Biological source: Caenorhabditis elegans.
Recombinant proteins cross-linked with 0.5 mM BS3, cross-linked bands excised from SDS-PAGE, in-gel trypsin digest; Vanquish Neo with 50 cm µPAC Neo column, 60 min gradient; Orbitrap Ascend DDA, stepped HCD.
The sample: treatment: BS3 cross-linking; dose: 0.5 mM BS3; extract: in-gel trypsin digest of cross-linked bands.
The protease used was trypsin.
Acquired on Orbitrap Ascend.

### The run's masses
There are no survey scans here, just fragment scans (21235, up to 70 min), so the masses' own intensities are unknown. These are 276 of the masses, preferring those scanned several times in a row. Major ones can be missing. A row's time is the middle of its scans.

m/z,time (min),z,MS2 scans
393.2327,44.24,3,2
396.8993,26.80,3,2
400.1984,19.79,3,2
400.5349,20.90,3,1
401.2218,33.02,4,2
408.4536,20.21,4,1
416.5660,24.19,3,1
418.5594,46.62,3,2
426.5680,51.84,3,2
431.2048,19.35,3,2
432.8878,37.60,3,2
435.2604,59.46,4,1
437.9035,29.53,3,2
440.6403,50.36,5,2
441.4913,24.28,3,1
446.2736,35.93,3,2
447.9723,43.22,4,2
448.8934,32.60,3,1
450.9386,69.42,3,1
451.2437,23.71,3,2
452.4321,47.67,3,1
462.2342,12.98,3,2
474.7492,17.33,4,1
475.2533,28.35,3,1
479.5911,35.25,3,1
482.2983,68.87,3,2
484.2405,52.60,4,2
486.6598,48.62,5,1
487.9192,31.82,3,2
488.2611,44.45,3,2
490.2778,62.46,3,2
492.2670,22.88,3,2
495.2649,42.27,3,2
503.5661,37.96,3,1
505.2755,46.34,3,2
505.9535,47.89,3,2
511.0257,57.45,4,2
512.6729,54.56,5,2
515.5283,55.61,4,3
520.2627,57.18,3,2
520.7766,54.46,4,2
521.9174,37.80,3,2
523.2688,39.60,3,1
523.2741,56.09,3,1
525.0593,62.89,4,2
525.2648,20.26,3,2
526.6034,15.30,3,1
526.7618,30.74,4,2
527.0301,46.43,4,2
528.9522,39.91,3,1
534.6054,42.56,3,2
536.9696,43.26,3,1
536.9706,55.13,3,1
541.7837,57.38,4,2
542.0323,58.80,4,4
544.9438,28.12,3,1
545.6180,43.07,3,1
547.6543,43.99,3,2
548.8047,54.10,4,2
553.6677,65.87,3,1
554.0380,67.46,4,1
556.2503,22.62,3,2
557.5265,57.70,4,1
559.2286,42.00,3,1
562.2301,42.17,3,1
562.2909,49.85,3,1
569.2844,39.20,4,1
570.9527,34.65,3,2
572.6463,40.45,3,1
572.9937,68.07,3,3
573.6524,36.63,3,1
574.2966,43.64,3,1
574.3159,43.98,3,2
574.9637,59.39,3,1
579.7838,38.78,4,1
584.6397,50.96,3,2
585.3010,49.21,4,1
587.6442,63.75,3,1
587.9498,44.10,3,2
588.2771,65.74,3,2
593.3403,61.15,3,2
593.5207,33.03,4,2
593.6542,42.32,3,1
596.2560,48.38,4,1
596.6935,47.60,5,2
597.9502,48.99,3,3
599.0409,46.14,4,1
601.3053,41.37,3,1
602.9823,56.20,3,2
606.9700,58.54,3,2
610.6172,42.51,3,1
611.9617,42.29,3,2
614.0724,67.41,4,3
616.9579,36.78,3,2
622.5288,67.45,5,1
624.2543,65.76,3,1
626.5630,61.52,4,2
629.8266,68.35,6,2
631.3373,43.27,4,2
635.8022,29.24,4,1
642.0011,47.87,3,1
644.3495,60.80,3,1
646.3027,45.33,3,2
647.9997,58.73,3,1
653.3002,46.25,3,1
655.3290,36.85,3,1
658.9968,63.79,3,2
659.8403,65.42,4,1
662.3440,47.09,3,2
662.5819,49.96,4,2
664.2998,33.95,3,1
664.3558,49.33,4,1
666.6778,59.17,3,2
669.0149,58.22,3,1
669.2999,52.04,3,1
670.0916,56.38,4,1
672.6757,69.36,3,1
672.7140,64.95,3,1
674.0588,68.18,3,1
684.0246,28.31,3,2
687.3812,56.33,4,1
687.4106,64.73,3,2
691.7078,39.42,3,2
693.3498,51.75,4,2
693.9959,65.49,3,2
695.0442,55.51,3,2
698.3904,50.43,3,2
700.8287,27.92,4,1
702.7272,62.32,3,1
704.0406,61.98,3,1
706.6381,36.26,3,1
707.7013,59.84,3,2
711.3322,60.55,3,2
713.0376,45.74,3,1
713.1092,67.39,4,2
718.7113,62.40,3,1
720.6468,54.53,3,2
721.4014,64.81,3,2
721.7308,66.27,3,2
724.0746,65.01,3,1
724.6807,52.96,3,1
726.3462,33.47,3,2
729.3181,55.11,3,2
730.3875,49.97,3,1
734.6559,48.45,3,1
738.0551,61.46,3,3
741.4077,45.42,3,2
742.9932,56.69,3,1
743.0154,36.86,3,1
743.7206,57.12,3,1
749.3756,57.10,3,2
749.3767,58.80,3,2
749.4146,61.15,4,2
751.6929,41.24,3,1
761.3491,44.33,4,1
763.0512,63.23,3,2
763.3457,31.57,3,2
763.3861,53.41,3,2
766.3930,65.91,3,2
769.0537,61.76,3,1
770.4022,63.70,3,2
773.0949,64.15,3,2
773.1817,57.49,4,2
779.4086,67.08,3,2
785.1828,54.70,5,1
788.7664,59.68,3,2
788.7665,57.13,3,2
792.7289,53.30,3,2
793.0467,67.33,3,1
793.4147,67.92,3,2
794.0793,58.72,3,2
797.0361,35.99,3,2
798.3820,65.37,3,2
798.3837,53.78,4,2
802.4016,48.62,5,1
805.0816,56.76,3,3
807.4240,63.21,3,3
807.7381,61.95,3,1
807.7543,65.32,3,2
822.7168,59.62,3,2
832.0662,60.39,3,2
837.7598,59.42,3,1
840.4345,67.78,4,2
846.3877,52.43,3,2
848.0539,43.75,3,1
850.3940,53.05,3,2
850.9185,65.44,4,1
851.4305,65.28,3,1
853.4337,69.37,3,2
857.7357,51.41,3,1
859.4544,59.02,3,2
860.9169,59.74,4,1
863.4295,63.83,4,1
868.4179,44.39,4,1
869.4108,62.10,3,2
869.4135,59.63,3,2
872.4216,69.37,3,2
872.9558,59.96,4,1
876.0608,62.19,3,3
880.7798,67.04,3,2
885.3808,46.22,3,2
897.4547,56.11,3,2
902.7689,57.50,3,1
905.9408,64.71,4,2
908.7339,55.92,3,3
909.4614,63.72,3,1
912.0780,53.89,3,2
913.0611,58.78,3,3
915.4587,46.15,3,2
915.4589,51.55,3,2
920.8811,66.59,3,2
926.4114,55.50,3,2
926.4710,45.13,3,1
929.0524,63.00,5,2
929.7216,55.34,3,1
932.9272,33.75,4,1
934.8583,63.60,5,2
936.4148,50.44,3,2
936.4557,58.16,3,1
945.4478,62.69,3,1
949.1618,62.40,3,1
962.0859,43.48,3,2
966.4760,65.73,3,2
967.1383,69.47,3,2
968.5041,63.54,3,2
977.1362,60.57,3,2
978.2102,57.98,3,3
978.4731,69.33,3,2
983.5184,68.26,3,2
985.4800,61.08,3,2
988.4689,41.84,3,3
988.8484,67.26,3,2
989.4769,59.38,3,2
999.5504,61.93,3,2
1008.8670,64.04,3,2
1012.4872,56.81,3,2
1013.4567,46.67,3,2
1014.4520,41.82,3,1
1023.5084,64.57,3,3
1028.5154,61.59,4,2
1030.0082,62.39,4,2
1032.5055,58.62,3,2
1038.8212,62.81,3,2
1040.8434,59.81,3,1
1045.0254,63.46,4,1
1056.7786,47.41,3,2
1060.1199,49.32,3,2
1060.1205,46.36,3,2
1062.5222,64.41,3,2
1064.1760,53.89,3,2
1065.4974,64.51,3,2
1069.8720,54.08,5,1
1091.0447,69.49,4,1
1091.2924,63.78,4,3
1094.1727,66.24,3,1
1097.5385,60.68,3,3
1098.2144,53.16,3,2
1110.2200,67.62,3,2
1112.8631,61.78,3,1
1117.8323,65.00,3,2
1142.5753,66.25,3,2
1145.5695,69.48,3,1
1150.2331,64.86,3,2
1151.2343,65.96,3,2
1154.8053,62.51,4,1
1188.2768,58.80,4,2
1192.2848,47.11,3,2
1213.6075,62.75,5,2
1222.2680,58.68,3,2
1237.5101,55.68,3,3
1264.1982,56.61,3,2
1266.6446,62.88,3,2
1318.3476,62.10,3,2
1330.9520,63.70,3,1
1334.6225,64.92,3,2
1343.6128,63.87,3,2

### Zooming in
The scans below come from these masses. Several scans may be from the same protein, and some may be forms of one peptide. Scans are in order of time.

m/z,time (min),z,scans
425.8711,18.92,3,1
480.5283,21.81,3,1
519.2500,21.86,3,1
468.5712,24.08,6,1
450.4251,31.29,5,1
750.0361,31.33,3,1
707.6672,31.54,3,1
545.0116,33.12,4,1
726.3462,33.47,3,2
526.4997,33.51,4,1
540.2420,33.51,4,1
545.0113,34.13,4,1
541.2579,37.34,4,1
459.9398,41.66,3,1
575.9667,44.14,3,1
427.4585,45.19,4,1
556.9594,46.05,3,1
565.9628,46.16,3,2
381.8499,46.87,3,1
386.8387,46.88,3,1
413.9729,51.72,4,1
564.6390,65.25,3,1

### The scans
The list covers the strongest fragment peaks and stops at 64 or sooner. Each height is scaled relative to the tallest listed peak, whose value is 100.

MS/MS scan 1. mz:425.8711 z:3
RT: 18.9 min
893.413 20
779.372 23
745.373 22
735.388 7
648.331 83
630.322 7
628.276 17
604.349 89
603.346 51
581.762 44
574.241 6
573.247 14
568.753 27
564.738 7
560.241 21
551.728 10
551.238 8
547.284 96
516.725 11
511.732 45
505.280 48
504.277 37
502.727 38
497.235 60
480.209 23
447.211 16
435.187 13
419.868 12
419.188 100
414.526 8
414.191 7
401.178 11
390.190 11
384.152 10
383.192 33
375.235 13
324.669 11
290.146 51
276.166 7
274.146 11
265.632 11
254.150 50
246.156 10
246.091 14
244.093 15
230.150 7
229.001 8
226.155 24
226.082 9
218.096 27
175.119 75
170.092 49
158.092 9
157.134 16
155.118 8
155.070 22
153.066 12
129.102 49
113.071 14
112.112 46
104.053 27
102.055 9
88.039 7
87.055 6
Matched peaks: imm. N = 87.055, imm. D = 88.039, imm. E = 102.055, imm. M = 104.053, a1 = 112.112, y1-NH3 = 158.092, y1 = 175.119, internal NM-CO = 218.096, internal NE-H2O = 226.082, a2 = 226.155, internal TK = 230.150, internal NE = 244.093, internal NM = 246.091, b2 = 254.150, y4-NH3++ = 265.632, y4++ = 274.146, y2 = 290.146, y5++ = 324.669, b3 = 383.192, y6++ = 390.190, y3-H2O = 401.178, y3 = 419.188, precursor-H2O+++ = 419.868, y7++ = 447.211, b4-NH3 = 480.209, b4 = 497.235, y8-H2O++ = 502.727, y8++ = 511.732, y4 = 547.284, y9-NH3++ = 560.241, y9++ = 568.753, b5 = 628.276, y5-H2O = 630.322, y5 = 648.331, y6 = 779.372, y7 = 893.413
Candidates:
1. [+26.0157]-INENMTKEDR [0.90]
Protein: Condensin complex subunit capg-1 (capg-1, G5EFJ4)

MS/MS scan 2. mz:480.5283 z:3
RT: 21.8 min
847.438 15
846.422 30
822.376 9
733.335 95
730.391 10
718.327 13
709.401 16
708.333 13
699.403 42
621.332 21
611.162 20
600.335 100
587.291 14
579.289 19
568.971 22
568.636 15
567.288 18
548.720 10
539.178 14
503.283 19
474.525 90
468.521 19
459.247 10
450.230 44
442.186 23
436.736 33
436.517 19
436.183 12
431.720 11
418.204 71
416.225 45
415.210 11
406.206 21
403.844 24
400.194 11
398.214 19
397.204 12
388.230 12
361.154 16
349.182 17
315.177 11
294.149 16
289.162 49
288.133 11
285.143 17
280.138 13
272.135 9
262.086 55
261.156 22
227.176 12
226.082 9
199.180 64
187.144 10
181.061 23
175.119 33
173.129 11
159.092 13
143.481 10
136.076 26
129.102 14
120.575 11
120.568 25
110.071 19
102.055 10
Matched peaks: imm. E = 102.055, imm. H = 110.071, y1 = 175.119, y5-H2O++ = 285.143, y5++ = 294.149, y3 = 349.182, y10+++ = 403.844, y7-H2O++ = 406.206, y7++ = 415.210, y11+++ = 442.186, y4 = 450.230, precursor-H2O+++ = 474.525, y9++ = 548.720, y5 = 587.291, b5 = 611.162
Candidates:
1. DDINDEIHTSSR plus a calcium ion in place of two protons (+37.947 Da), site not determined [0.90]
Protein: Condensin complex subunit capg-1 (capg-1, G5EFJ4)

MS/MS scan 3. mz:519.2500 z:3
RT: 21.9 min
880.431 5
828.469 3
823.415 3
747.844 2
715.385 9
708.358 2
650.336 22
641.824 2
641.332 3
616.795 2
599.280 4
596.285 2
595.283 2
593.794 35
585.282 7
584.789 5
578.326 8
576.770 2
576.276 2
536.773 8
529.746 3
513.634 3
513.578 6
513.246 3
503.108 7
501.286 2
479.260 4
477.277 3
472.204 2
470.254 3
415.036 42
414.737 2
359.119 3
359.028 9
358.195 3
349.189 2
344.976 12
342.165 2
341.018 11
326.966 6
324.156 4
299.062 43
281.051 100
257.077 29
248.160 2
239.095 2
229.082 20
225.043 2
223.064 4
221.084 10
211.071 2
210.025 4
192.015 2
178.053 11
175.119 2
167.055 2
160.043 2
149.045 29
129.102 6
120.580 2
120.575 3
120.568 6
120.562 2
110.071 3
Matched peaks: imm. H = 110.071, y1-H2O = 129.102, a2 = 229.082, b2 = 257.077, a3 = 342.165, y6-H2O++ = 349.189, y6++ = 358.195, internal NDE = 359.119, y7++ = 414.737, y8-H2O++ = 470.254, internal INDE = 472.204, y4 = 477.277, y8++ = 479.260, precursor-H2O+++ = 513.246, precursor-NH3+++ = 513.578, y9++ = 536.773, y5 = 578.326, y10-H2O++ = 584.789, y10-NH3++ = 585.282, y10++ = 593.794, y11-H2O++ = 641.332, y11-NH3++ = 641.824, y11++ = 650.336, y6 = 715.385, y7 = 828.469
Candidates:
1. [+26.0157]-DDINDEIHTSSRK [0.75]
Protein: Condensin complex subunit capg-1 (capg-1, G5EFJ4), if the peptide is right

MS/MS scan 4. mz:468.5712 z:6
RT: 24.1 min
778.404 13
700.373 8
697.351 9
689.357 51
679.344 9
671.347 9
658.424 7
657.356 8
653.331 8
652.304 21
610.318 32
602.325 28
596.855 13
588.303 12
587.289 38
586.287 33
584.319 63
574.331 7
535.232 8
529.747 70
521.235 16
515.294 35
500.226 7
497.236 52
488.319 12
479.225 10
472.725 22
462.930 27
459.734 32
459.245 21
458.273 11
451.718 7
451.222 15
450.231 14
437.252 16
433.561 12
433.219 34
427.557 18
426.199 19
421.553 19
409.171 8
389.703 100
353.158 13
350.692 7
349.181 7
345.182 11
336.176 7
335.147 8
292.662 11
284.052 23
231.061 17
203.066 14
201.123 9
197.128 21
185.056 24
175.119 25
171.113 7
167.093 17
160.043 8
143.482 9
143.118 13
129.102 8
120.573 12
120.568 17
Matched peaks: y1 = 175.119, y3 = 349.181, y6++ = 350.692, y4 = 450.231, y8++ = 472.725, y9-NH3++ = 521.235, y9++ = 529.747, y10++ = 586.287, y5 = 587.289, y6 = 700.373
Candidates:
1. VVESIRTVFQ[+0.9840]SRDDINDEIHTSSR with an M+2 precursor [0.45]
2. VVESIRTVFQSRDDIN[+0.9840]DEIHTSSR with an M+2 precursor [0.25]
3. VVESIRTVFQSRDDINDEIHTSSR with an M+3 precursor [0.20]
Protein: Condensin complex subunit capg-1 (capg-1, G5EFJ4)

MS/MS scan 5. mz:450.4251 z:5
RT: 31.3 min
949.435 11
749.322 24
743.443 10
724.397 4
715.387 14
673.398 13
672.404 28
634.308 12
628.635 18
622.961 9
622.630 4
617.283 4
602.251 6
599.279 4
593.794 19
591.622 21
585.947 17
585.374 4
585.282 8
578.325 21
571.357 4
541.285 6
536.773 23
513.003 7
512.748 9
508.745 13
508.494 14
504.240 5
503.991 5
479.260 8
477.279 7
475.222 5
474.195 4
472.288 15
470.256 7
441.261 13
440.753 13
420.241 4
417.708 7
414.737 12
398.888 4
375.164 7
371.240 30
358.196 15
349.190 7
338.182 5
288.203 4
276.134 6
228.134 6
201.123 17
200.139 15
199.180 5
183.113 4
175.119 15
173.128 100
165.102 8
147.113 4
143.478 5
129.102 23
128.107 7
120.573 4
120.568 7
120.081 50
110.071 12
Matched peaks: imm. H = 110.071, imm. F = 120.081, y1-H2O = 129.102, y1 = 147.113, a2 = 173.128, b2-H2O = 183.113, internal IN-CO = 200.139, b2 = 201.123, internal IN = 228.134, internal FQ = 276.134, y6-H2O++ = 349.190, y6++ = 358.196, y7++ = 414.737, b7++ = 417.708, y8-H2O++ = 470.256, internal SRDD = 474.195, b8++ = 475.222, y4 = 477.279, y8++ = 479.260, y9++ = 536.773, y5 = 578.325, y10-NH3++ = 585.282, y15+++ = 591.622, y10++ = 593.794, y16+++ = 634.308, y6 = 715.387, b8 = 949.435
Candidates:
1. TVFQSRDDINDEIHTSSRK [0.99]
Protein: Condensin complex subunit capg-1 (capg-1, G5EFJ4)

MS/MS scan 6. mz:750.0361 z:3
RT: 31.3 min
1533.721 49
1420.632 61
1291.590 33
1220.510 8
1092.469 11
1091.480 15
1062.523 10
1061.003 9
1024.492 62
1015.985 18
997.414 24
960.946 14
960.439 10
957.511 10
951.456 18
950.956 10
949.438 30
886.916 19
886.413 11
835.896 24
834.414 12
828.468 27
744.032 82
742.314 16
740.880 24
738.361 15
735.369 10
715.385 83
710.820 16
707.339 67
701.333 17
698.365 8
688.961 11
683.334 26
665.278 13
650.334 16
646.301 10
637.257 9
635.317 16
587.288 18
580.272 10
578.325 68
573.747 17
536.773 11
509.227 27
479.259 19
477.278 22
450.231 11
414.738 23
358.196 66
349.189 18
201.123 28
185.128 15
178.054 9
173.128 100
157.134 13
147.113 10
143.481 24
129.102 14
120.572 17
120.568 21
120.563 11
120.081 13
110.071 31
Same neutral mass as scan 5, in a different charge state and at about the same time. Recurring here: scan 5's y1, y4, y5, y6, y6++, y7++, y8++ and y9++.
Matched peaks: imm. H = 110.071, imm. F = 120.081, y1-H2O = 129.102, y1 = 147.113, a2 = 173.128, b2 = 201.123, y6-H2O++ = 349.189, y6++ = 358.196, y7++ = 414.738, y4 = 477.278, y8++ = 479.259, y9++ = 536.773, y5 = 578.325, b10-NH3++ = 580.272, b11++ = 646.301, y11++ = 650.334, y17+++ = 683.334, b12++ = 710.820, y6 = 715.385, precursor-H2O+++ = 744.032, y7 = 828.468, b7 = 834.414, b14++ = 835.896, b15++ = 886.413, b15++ isotope = 886.916, b8 = 949.438, y16++ = 950.956, y16++ isotope = 951.456, y8 = 957.511, y17-NH3++ = 1015.985, y17++ = 1024.492, b9 = 1062.523, b11 = 1291.590, b12 = 1420.632, b13 = 1533.721
Candidates:
1. TVFQSRDDINDEIHTSSRK [0.99]
Protein: Condensin complex subunit capg-1 (capg-1, G5EFJ4)

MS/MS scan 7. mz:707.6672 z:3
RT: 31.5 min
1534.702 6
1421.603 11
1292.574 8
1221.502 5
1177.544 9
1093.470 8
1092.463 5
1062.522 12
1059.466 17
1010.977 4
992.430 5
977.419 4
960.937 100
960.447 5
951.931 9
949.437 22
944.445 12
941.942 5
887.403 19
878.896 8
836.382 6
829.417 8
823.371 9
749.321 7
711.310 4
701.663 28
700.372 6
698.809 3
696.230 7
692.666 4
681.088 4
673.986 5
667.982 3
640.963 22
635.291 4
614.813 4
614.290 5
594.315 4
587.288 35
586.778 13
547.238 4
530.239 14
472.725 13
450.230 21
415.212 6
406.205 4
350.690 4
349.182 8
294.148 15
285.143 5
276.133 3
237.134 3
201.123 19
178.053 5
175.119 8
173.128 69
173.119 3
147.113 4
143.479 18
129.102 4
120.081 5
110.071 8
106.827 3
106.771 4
Compared with scan 6, this peptide measures about 127.11 Da lighter. Shared peaks include that scan's b2, b8 and b9. Moved by the same mass, divided by the ion's charge: that scan's y11++ to 586.778 (y10++ here), y16++ to 887.403 (y15++ here), y17++ to 960.937 (y16++ here), y17+++ to 640.963 (y16+++ here).
Matched peaks: imm. H = 110.071, imm. F = 120.081, a2 = 173.128, y1 = 175.119, b2 = 201.123, internal FQ = 276.133, y5-H2O++ = 285.143, y5++ = 294.148, y3 = 349.182, y6++ = 350.690, y7-H2O++ = 406.205, y7++ = 415.212, y4 = 450.230, y8++ = 472.725, y9++ = 530.239, y10++ = 586.778, y5 = 587.288, y11-H2O++ = 635.291, y16+++ = 640.963, y17+++ = 673.986, y6 = 700.372, precursor-H2O+++ = 701.663, b12++ = 711.310, y14++ = 823.371, y7 = 829.417, b14++ = 836.382, y15-NH3++ = 878.896, y15++ = 887.403, y8 = 944.445, b8 = 949.437, y16-H2O++ = 951.931, y16++ = 960.937, y9 = 1059.466, b9 = 1062.522, b10 = 1177.544, b11 = 1292.574, b13 = 1534.702
Candidates:
1. TVFQSRDDIN[+0.9840]DEIHTSSR [0.99]
Protein: Condensin complex subunit capg-1 (capg-1, G5EFJ4)

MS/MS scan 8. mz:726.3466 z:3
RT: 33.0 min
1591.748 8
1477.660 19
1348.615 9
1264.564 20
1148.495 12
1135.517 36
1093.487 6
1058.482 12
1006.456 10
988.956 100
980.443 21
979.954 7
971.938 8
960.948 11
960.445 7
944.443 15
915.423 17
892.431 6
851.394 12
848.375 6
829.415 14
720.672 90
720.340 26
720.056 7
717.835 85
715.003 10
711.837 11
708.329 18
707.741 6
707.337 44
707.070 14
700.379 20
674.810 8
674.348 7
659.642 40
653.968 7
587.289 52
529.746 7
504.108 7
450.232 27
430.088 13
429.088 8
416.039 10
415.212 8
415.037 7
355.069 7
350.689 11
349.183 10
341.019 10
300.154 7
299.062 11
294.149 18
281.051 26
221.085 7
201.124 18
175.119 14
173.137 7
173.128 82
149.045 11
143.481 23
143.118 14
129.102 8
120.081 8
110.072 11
Matched peaks: imm. H = 110.072, imm. F = 120.081, a2 = 173.128, y1 = 175.119, b2 = 201.124, y5++ = 294.149, y3 = 349.183, y6++ = 350.689, y7++ = 415.212, y4 = 450.232, y9++ = 529.746, y5 = 587.289, y16+++ = 659.642, b11++ = 674.810, y6 = 700.379, precursor-H2O+++ = 720.340, precursor-NH3+++ = 720.672, y7 = 829.415, y14++ = 851.394, y15++ = 915.423, y8 = 944.443, y16-H2O++ = 979.954, y16-NH3++ = 980.443, y16++ = 988.956, b8 = 1006.456, y9 = 1058.482, b11 = 1348.615, b12 = 1477.660
Candidates:
1. TVFQSRD[+57.0215]DINDEIHTSSR [0.35]
2. TVFQSRDD[+57.0215]INDEIHTSSR [0.35]
Protein: Condensin complex subunit capg-1 (capg-1, G5EFJ4), if the peptide is right

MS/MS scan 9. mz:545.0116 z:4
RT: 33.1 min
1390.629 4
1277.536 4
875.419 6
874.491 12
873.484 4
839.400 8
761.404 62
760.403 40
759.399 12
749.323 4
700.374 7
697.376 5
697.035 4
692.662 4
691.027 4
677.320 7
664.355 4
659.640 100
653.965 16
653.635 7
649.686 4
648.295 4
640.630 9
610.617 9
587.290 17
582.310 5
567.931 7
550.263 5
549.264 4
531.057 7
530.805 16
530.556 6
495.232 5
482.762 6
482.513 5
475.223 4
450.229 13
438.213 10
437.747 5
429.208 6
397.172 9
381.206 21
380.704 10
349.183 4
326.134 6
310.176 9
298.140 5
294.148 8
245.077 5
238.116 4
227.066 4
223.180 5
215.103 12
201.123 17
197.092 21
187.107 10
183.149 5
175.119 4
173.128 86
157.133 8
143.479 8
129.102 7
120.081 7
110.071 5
Matched peaks: imm. H = 110.071, imm. F = 120.081, a2 = 173.128, y1 = 175.119, b2 = 201.123, y5++ = 294.148, y3 = 349.183, y4 = 450.229, b8++ = 475.223, y14+++ = 567.931, y5 = 587.290, y15+++ = 610.617, y16+++ = 659.640, y17+++ = 692.662, y6 = 700.374
Candidates:
1. TVFQSRDDIND[+57.0215]EIHTSSR [0.30]
2. TVFQSRDDINDE[+57.0215]IHTSSR [0.30]
Protein: Condensin complex subunit capg-1 (capg-1, G5EFJ4), if the peptide is right

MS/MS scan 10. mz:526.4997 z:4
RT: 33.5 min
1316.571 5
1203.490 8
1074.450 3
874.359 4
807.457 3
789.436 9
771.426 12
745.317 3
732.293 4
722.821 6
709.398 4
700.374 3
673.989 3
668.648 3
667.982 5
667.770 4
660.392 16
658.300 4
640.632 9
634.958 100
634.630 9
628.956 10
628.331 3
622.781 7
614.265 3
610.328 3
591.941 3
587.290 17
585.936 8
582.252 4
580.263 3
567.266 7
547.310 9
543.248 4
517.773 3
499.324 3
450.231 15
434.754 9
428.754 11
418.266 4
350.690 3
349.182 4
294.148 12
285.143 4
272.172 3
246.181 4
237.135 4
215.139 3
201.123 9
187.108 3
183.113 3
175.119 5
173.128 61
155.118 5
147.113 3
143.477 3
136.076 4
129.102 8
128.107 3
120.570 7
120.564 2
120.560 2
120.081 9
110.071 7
Matched peaks: imm. H = 110.071, imm. F = 120.081, a2 = 173.128, y1 = 175.119, b2-H2O = 183.113, b2 = 201.123, y5-H2O++ = 285.143, y5++ = 294.148, y3 = 349.182, y6++ = 350.690, y4 = 450.231, y14+++ = 543.248, y15+++ = 585.936, y5 = 587.290, y16+++ = 634.958, y17+++ = 667.982, y6 = 700.374
Candidates:
1. TVFQSRDDIN[-17.0265]DEIHTSSR [0.40]
2. TVFQ[-17.0265]SRDDINDEIHTSSR [0.30]
Protein: Condensin complex subunit capg-1 (capg-1, G5EFJ4), if the peptide is right

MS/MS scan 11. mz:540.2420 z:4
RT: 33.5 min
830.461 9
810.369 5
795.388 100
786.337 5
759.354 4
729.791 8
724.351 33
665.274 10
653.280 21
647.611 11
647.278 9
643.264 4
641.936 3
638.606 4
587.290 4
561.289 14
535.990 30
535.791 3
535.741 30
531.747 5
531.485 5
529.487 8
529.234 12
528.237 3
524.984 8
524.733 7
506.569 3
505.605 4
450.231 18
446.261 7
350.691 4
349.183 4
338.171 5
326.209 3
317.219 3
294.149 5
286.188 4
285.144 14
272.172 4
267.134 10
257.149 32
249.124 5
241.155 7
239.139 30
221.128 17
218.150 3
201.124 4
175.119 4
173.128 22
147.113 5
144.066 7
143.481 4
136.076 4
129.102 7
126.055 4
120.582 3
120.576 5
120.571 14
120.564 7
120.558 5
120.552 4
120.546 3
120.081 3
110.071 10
Matched peaks: imm. H = 110.071, imm. F = 120.081, a2 = 173.128, y1 = 175.119, b2 = 201.124, y5-H2O++ = 285.144, y5++ = 294.149, y3 = 349.183, y6++ = 350.691, y4 = 450.231, precursor-H2O++++ = 535.741, precursor-NH3++++ = 535.990, y5 = 587.290, y16+++ = 653.280, b11++ = 665.274, b12++ = 729.791, b13++ = 786.337
Candidates:
1. TVFQSRDDINDEIHTSSR and a calcium ion in place of two protons (+37.947 Da), position not fixed by the fragments [0.40]
Protein: Condensin complex subunit capg-1 (capg-1, G5EFJ4), if the peptide is right

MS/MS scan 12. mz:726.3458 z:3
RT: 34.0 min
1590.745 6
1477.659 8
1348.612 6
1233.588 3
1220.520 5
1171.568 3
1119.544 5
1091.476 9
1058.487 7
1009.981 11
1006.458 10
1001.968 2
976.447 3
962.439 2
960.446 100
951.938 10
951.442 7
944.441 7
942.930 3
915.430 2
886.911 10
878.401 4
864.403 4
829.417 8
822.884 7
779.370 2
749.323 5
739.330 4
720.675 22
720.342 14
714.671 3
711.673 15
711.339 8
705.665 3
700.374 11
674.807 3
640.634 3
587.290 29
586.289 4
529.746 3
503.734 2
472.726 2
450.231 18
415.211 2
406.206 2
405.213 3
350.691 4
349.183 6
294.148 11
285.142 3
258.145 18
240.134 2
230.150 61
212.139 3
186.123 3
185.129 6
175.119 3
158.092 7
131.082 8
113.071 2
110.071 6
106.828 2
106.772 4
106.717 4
Against scan 7, the neutral mass is about 56.04 Da heavier. The peaks in common include that scan's y5, y5++, y6, y6++, y7, y7++, y8 and y8++. Shifted by that mass, divided by the ion's charge: scan 7's b10 to 1233.588, b11 to 1348.612, b12++ to 739.330, b13 to 1590.745, b14++ to 864.403.
Matched peaks: imm. H = 110.071, a1 = 131.082, y1-NH3 = 158.092, y1 = 175.119, a2 = 230.150, b2-H2O = 240.134, b2 = 258.145, y5-H2O++ = 285.142, y5++ = 294.148, y3 = 349.183, y6++ = 350.691, b3 = 405.213, y7-H2O++ = 406.206, y7++ = 415.211, y4 = 450.231, y8++ = 472.726, b8++ = 503.734, y9++ = 529.746, y10++ = 586.289, y5 = 587.290, y16+++ = 640.634, b11++ = 674.807, y6 = 700.374, precursor-H2O+++ = 720.342, precursor-NH3+++ = 720.675, b12++ = 739.330, y13++ = 779.370, y14++ = 822.884, y7 = 829.417, b14++ = 864.403, y15-NH3++ = 878.401, y15++ = 886.911, y8 = 944.441, y16-H2O++ = 951.442, y16-NH3++ = 951.938, y16++ = 960.446, b17++ = 1001.968, b8 = 1006.458, y17++ = 1009.981, y9 = 1058.487, b9 = 1119.544, y10 = 1171.568, b10 = 1233.588, b11 = 1348.612, b12 = 1477.659, b13 = 1590.745
Candidates:
1. [+57.0215]-TVFQSRDDINDEIHTSSR [0.80]
Protein: Condensin complex subunit capg-1 (capg-1, G5EFJ4), if the peptide is right

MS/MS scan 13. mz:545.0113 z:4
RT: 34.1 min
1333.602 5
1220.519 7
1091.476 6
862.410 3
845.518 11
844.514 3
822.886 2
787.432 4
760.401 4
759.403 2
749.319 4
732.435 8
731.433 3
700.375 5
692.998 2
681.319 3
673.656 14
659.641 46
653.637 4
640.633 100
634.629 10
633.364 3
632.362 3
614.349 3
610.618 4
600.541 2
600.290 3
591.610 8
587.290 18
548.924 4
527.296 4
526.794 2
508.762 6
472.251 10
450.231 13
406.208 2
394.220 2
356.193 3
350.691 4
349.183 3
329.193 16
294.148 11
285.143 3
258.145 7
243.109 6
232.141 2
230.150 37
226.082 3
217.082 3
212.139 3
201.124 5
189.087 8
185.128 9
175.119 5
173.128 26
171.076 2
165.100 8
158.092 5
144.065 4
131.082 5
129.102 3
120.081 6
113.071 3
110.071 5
Matched peaks: no assignments
Candidates: no reliable match

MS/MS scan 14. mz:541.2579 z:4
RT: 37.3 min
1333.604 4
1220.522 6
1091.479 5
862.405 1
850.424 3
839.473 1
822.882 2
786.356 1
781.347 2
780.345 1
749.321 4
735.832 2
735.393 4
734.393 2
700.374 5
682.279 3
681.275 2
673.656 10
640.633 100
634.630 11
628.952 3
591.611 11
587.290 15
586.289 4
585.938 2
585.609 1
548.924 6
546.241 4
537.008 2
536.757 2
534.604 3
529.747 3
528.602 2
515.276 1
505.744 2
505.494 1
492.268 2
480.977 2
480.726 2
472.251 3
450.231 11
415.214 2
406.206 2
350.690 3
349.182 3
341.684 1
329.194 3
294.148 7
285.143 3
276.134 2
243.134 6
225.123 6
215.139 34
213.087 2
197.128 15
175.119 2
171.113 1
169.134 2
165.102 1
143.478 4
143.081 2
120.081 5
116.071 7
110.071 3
Against scan 7, this peptide measures about 41.02 Da heavier. The peaks in common include scan 7's y1, y3, y4, y5, y5++, y6, y6++ and y7++. Moved by the same mass: scan 7's b11 to 1333.604.
Matched peaks: imm. H = 110.071, a1 = 116.071, imm. F = 120.081, y1 = 175.119, a2 = 215.139, b2-H2O = 225.123, b2 = 243.134, internal FQ = 276.134, y5-H2O++ = 285.143, y5++ = 294.148, y6-H2O++ = 341.684, y3 = 349.182, y6++ = 350.690, y7-H2O++ = 406.206, y7++ = 415.214, y4 = 450.231, y16++++ = 480.726, y16++++ isotope = 480.977, y17++++ = 505.494, y17++++ isotope = 505.744, y9++ = 529.747, precursor-H2O++++ = 536.757, precursor-H2O++++ isotope = 537.008, y14+++ = 548.924, y10++ = 586.289, y5 = 587.290, y15+++ = 591.611, y16+++ = 640.633, y17+++ = 673.656, y6 = 700.374, y14++ = 822.882, b11 = 1333.604
Candidates:
1. [+42.0106]-TVFQSRDDINDEIHTSSR [0.85]
Protein: Condensin complex subunit capg-1 (capg-1, G5EFJ4)

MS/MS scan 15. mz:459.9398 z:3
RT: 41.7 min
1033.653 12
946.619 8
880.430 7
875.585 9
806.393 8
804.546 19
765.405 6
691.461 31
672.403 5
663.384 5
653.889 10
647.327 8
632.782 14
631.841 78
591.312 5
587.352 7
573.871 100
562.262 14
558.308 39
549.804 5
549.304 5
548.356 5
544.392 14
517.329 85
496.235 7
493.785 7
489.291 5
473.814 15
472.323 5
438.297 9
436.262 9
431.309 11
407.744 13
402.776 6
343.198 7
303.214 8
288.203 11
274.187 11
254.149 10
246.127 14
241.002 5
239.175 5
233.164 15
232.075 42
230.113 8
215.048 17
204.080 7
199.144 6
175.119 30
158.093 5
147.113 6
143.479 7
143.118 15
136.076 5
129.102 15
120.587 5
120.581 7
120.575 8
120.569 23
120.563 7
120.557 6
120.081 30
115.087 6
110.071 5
Matched peaks: imm. F = 120.081, y1-NH3 = 158.093, y1 = 175.119, a2 = 204.080, internal SAA = 230.113, b2 = 232.075, y2 = 303.214, internal ISAA = 343.198, y6++ = 402.776, y3 = 431.309, y11+++ = 436.262, y7++ = 438.297, y8++ = 473.814, y9++ = 517.329, y4 = 544.392, y10++ = 573.871, y11++ = 653.889, y5 = 691.461, y6 = 804.546, y7 = 875.585, y8 = 946.619, y9 = 1033.653
Candidates:
1. AC[+57.0215]ISAALFIKKR [0.99]
Protein: Condensin complex subunit capg-1 (capg-1, G5EFJ4)

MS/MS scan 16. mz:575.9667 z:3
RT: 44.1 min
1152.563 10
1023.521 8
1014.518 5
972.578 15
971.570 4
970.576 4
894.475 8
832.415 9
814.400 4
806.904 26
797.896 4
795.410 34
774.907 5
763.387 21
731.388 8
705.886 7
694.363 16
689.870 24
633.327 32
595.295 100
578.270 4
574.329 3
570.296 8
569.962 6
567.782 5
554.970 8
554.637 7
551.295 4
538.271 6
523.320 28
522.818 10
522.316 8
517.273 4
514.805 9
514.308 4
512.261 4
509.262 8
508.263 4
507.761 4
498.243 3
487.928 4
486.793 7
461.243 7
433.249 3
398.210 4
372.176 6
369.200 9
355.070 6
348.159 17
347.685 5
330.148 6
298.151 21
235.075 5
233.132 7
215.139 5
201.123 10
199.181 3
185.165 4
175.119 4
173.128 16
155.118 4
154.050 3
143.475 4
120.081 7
Matched peaks: a2 = 173.128, y1 = 175.119, b2 = 201.123, internal SM[+15.9949] = 235.075, y4++ = 298.151, b3-H2O = 330.148, y5++ = 347.685, b3 = 348.159, y2 = 369.200, internal IEE = 372.176, y6++ = 398.210, a4 = 433.249, b4 = 461.243, y3 = 498.243, y12+++ = 509.262, y8++ = 512.261, y13+++ = 538.271, precursor-CH4SO+++ = 554.637, precursor-CH4SO+++ isotope = 554.970, y9-H2O++ = 567.782, precursor-H2O+++ = 569.962, precursor-NH3+++ = 570.296, b5 = 574.329, y4-NH3 = 578.270, y4 = 595.295, y10++ = 633.327, y11++ = 689.870, y5 = 694.363, y12-CH4SO++ = 731.388, y12++ = 763.387, y13-CH4SO++ = 774.907, y6 = 795.410, y13-H2O++ = 797.896, y13++ = 806.904, b7-H2O = 814.400, b7 = 832.415, y7 = 894.475, b9-H2O = 1014.518, y8 = 1023.521, y9 = 1152.563
Candidates:
1. LSM[+15.9949]IIEEVTVPEH[+57.0215]R [0.90]
Protein: Condensin complex subunit capg-1 (capg-1, G5EFJ4)

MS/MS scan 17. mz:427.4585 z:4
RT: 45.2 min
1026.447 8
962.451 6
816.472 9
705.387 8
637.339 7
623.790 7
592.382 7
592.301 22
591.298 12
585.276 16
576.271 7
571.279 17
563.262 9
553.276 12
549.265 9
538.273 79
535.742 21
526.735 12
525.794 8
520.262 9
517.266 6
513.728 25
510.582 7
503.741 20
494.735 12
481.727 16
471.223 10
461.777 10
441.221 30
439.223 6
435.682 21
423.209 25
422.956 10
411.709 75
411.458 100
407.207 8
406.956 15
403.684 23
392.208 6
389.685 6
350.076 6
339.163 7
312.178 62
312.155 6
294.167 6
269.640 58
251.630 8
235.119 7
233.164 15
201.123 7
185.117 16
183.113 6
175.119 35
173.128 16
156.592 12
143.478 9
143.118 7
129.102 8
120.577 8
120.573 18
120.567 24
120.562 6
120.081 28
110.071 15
Against scan 16, this peptide measures about 19.07 Da lighter. Recurring here: scan 16's b2 and y1. Shifted by that mass, divided by the ion's charge: that scan's y10++ to 623.790.
Matched peaks: imm. H = 110.071, y2++ = 156.592, a2 = 173.128, y1 = 175.119, b2-H2O = 183.113, b2 = 201.123, y4++ = 269.640, y2-H2O = 294.167, y2 = 312.178, precursor-CH4SO++++ = 411.458, precursor-CH4SO++++ isotope = 411.709, precursor-H2O++++ = 422.956, y3-H2O = 423.209, y3 = 441.221, y4-H2O = 520.262, y4 = 538.273, y10++ = 623.790, y5 = 637.339
Candidates:
1. LSM[+15.9949]IIEEVTVPEHR with a calcium ion in place of two protons (+37.947 Da) (unlocalised) [0.90]
Protein: Condensin complex subunit capg-1 (capg-1, G5EFJ4)

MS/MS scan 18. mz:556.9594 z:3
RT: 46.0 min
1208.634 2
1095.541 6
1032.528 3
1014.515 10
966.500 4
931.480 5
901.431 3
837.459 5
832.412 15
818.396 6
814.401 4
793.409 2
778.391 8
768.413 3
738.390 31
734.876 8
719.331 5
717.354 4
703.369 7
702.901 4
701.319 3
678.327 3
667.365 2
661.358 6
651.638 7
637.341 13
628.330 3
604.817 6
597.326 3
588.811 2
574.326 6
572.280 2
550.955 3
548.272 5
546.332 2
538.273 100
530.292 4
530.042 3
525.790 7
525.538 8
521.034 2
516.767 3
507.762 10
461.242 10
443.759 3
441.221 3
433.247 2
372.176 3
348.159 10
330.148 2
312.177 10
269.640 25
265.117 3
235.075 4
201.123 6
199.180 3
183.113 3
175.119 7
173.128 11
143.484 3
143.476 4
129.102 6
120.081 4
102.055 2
Against scan 16, the neutral mass is about 57.02 Da lighter. Recurring here: that scan's b2, b3, b4, b5, b7 and y1. Moved by the same mass, divided by the ion's charge: that scan's y2 to 312.177, y3 to 441.221, y4 to 538.273, y4++ to 269.640, y5 to 637.341.
Matched peaks: imm. E = 102.055, a2 = 173.128, y1 = 175.119, b2-H2O = 183.113, b2 = 201.123, internal SM[+15.9949] = 235.075, y4++ = 269.640, y2 = 312.177, b3-H2O = 330.148, b3 = 348.159, internal IEE = 372.176, a4 = 433.247, y3 = 441.221, b4 = 461.242, y4 = 538.273, a5 = 546.332, y9++ = 548.272, precursor-H2O+++ = 550.955, b5 = 574.326, y10++ = 604.817, y5 = 637.341, y11++ = 661.358, b6 = 703.369, y12++ = 734.876, y6 = 738.390, b7-CH4SO = 768.413, y13++ = 778.391, b7-H2O = 814.401, b7 = 832.412, y7 = 837.459, b8 = 931.480, y8 = 966.500, b9-H2O = 1014.515, b9 = 1032.528, y9 = 1095.541, y10 = 1208.634
Candidates:
1. LSM[+15.9949]IIEEVTVPEHR [0.99]
Protein: Condensin complex subunit capg-1 (capg-1, G5EFJ4)

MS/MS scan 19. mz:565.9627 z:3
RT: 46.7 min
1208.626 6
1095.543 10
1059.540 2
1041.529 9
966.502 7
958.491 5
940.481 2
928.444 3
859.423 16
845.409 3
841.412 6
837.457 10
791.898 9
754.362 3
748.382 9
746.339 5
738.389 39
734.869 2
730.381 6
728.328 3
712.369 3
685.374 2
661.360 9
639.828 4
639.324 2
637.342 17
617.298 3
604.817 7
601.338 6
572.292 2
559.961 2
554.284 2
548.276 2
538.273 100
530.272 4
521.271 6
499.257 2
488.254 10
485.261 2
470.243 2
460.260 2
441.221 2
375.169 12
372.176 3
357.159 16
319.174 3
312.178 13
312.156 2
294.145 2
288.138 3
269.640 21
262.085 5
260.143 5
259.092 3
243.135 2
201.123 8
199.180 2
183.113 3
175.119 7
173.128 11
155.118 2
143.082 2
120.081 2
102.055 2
Matched peaks: no assignments
Candidates: no reliable match

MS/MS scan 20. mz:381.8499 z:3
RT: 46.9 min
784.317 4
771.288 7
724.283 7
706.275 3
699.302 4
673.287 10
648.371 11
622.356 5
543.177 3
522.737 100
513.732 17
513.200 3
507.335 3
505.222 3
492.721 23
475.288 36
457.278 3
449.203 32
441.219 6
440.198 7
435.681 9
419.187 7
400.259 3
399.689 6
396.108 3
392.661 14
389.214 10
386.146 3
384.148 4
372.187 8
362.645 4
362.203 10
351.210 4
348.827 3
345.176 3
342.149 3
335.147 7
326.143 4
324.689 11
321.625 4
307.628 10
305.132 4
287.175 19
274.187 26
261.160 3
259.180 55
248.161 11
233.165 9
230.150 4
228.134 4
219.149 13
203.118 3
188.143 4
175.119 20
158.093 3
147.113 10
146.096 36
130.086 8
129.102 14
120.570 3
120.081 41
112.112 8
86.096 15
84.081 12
Matched peaks: imm. L/I = 86.096, imm. F = 120.081, y1-NH3 = 158.093, y1 = 175.119, a2 = 219.149, internal FL-CO = 233.165, internal FL = 261.160, y2 = 274.187, y5-H2O++ = 326.143, y5++ = 335.147, y8+++ = 348.827, y3-NH3 = 372.187, y6-NH3++ = 384.148, y3 = 389.214, y6++ = 392.661, internal LDE[+37.9469] = 396.108, y7-H2O++ = 440.198, y7++ = 449.203, y8-H2O++ = 513.732, y8++ = 522.737, internal FLDE[+37.9469] = 543.177, y6 = 784.317
Candidates:
1. VFLDEIDVR, carrying a calcium ion in place of two protons (+37.947 Da) at an undetermined site [0.90]
Protein: Condensin complex subunit capg-1 (capg-1, G5EFJ4)

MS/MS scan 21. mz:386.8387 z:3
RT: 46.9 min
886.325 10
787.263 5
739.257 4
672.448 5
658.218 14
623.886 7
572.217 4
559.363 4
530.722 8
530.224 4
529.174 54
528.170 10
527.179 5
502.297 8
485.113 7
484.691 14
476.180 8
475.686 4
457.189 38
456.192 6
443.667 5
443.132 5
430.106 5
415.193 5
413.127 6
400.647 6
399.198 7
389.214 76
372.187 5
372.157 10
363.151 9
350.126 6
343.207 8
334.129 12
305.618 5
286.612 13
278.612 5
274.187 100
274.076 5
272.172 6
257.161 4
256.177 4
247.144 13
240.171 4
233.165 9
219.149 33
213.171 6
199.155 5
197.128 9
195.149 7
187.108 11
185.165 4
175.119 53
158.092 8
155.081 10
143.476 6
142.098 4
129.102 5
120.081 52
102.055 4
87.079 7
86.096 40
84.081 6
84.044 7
Compared with scan 20, this peptide measures about 14.97 Da heavier. The peaks in common include that scan's y1, y2 and y3. Shifted by that mass, divided by the ion's charge: scan 20's y8++ to 530.224.
Matched peaks: imm. E-H2O = 84.044, imm. L/I = 86.096, imm. E = 102.055, imm. F = 120.081, y1-NH3 = 158.092, y1 = 175.119, a2 = 219.149, b2 = 247.144, y2-H2O = 256.177, y2-NH3 = 257.161, y2 = 274.187, y3-NH3 = 372.187, y3 = 389.214, y4 = 502.297, b4 = 528.170, y8++ = 530.224
Candidates:
1. VFLDEIDVR plus an iron(III) ion in place of three protons (+52.911 Da), site not determined [0.90]
Protein: Condensin complex subunit capg-1 (capg-1, G5EFJ4)

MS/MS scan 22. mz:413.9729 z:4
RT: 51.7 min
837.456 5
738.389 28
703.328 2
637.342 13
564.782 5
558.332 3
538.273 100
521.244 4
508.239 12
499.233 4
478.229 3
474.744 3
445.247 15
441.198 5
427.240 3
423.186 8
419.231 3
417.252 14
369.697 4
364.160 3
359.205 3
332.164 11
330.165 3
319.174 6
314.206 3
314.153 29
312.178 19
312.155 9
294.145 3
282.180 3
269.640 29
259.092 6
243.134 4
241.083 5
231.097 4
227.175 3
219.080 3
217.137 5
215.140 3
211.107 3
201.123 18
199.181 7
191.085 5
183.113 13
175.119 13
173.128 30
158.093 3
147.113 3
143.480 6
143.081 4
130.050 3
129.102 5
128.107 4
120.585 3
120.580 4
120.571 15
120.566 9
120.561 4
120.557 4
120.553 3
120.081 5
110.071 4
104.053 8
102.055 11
Against scan 18, this peptide measures about 15.99 Da lighter. The peaks in common include scan 18's b2, y1, y2, y4, y4++, y5, y6 and y7. Moved by the same mass: that scan's b3 to 332.164, b4 to 445.247, b5 to 558.332.
Matched peaks: imm. E = 102.055, imm. M = 104.053, imm. H = 110.071, y1-NH3 = 158.093, a2 = 173.128, y1 = 175.119, b2-H2O = 183.113, internal SM-CO = 191.085, internal II-CO = 199.181, b2 = 201.123, internal IE-CO = 215.140, internal SM = 219.080, internal II = 227.175, internal EE-CO = 231.097, internal EE-H2O = 241.083, internal IE = 243.134, internal EE = 259.092, y4++ = 269.640, internal EVT-H2O = 312.155, y2 = 312.178, b3-H2O = 314.153, y5++ = 319.174, internal EVT = 330.165, b3 = 332.164, internal PEH = 364.160, y6++ = 369.697, a4 = 417.252, y7++ = 419.231, b4-H2O = 427.240, b4 = 445.247, y8-H2O++ = 474.744, y4-NH3 = 521.244, y4 = 538.273, b5 = 558.332, y5 = 637.342, y6 = 738.389, y7 = 837.456
Candidates:
1. LSMIIEEVTVPEHR [0.99]
Protein: Condensin complex subunit capg-1 (capg-1, G5EFJ4)

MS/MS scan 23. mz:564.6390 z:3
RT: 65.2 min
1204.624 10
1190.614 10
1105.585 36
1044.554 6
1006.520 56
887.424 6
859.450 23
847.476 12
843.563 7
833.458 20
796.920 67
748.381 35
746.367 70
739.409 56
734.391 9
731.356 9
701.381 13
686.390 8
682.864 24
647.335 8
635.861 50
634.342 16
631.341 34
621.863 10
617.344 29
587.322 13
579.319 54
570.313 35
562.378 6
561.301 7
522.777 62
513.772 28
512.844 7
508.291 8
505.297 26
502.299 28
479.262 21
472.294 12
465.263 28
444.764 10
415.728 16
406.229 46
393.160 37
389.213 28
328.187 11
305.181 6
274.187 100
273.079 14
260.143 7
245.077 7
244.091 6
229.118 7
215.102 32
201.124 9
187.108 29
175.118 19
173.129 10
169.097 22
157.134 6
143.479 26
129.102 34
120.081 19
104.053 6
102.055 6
Relative to scan 21, this peptide measures about 533.40 Da heavier. Shared peaks include scan 21's y1, y2, y3 and y4. Shifted by that mass, divided by the ion's charge: that scan's y8++ to 796.920 (y13++ here).
Matched peaks: imm. E = 102.055, imm. M = 104.053, imm. F = 120.081, y1 = 175.118, a2 = 187.108, internal DL-CO = 201.124, b2 = 215.102, internal DL = 229.118, internal DE = 245.077, internal MK = 260.143, y2 = 274.187, b3 = 328.187, y3 = 389.213, b8-NH3++ = 465.263, internal LMKV = 472.294, y4 = 502.299, b9-NH3++ = 522.777, b5 = 587.322, y10++ = 617.344, y5 = 631.341, y11++ = 682.864, b6 = 686.390, y12++ = 739.409, y6 = 746.367, y13++ = 796.920, b7 = 833.458, y7 = 859.450, y8 = 1006.520, y9 = 1105.585, b10 = 1190.614
Candidates:
1. VDLMKVFLDEIDVR [0.99]
Protein: Condensin complex subunit capg-1 (capg-1, G5EFJ4)

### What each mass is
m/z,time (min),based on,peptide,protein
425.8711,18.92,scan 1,[+26.0157]-INENMTKEDR,capg-1
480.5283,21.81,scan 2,DDINDEIHTSSR with a calcium ion in place of two protons (+37.947 Da) (unlocalised),capg-1
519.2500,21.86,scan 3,[+26.0157]-DDINDEIHTSSRK (uncertain),"capg-1, if the peptide is right"
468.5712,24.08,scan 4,VVESIRTVFQ[+0.9840]SRDDINDEIHTSSR with an M+2 precursor (uncertain),capg-1
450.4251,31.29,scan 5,TVFQSRDDINDEIHTSSRK,capg-1
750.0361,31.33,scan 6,TVFQSRDDINDEIHTSSRK,capg-1
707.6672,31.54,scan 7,TVFQSRDDIN[+0.9840]DEIHTSSR,capg-1
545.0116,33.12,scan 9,TVFQSRDDIND[+57.0215]EIHTSSR (only a guess),"capg-1, if the peptide is right"
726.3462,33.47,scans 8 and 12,[+57.0215]-TVFQSRDDINDEIHTSSR (uncertain),"capg-1, if the peptide is right"
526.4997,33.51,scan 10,TVFQSRDDIN[-17.0265]DEIHTSSR (only a guess),"capg-1, if the peptide is right"
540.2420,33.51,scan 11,"TVFQSRDDINDEIHTSSR, carrying a calcium ion in place of two protons (+37.947 Da) at an undetermined site (only a guess)","capg-1, if the peptide is right"
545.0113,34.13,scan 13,unlabelled,-
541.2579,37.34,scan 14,[+42.0106]-TVFQSRDDINDEIHTSSR,capg-1
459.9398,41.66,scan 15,AC[+57.0215]ISAALFIKKR,capg-1
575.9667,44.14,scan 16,LSM[+15.9949]IIEEVTVPEH[+57.0215]R,capg-1
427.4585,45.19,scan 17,LSM[+15.9949]IIEEVTVPEHR + a calcium ion in place of two protons (+37.947 Da) (site open),capg-1
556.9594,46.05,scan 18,LSM[+15.9949]IIEEVTVPEHR,capg-1
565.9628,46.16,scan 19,unlabelled,-
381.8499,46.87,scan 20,VFLDEIDVR with a calcium ion in place of two protons (+37.947 Da); the site is not settled,capg-1
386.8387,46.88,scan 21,VFLDEIDVR with an iron(III) ion in place of three protons (+52.911 Da) (unlocalised),capg-1
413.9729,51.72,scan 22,LSMIIEEVTVPEHR,capg-1
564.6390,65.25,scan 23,VDLMKVFLDEIDVR,capg-1

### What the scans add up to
- Scans 1, 2, 4, 5, 6, 7, 14, 15, 16, 17, 18, 20, 21, 22 and 23: 9 peptides of Condensin complex subunit capg-1 (capg-1, G5EFJ4). These scans cover residues 64-110 and 126-153 of its 1153 residues. Scans 3, 8, 9, 10, 11 and 12 may belong here too.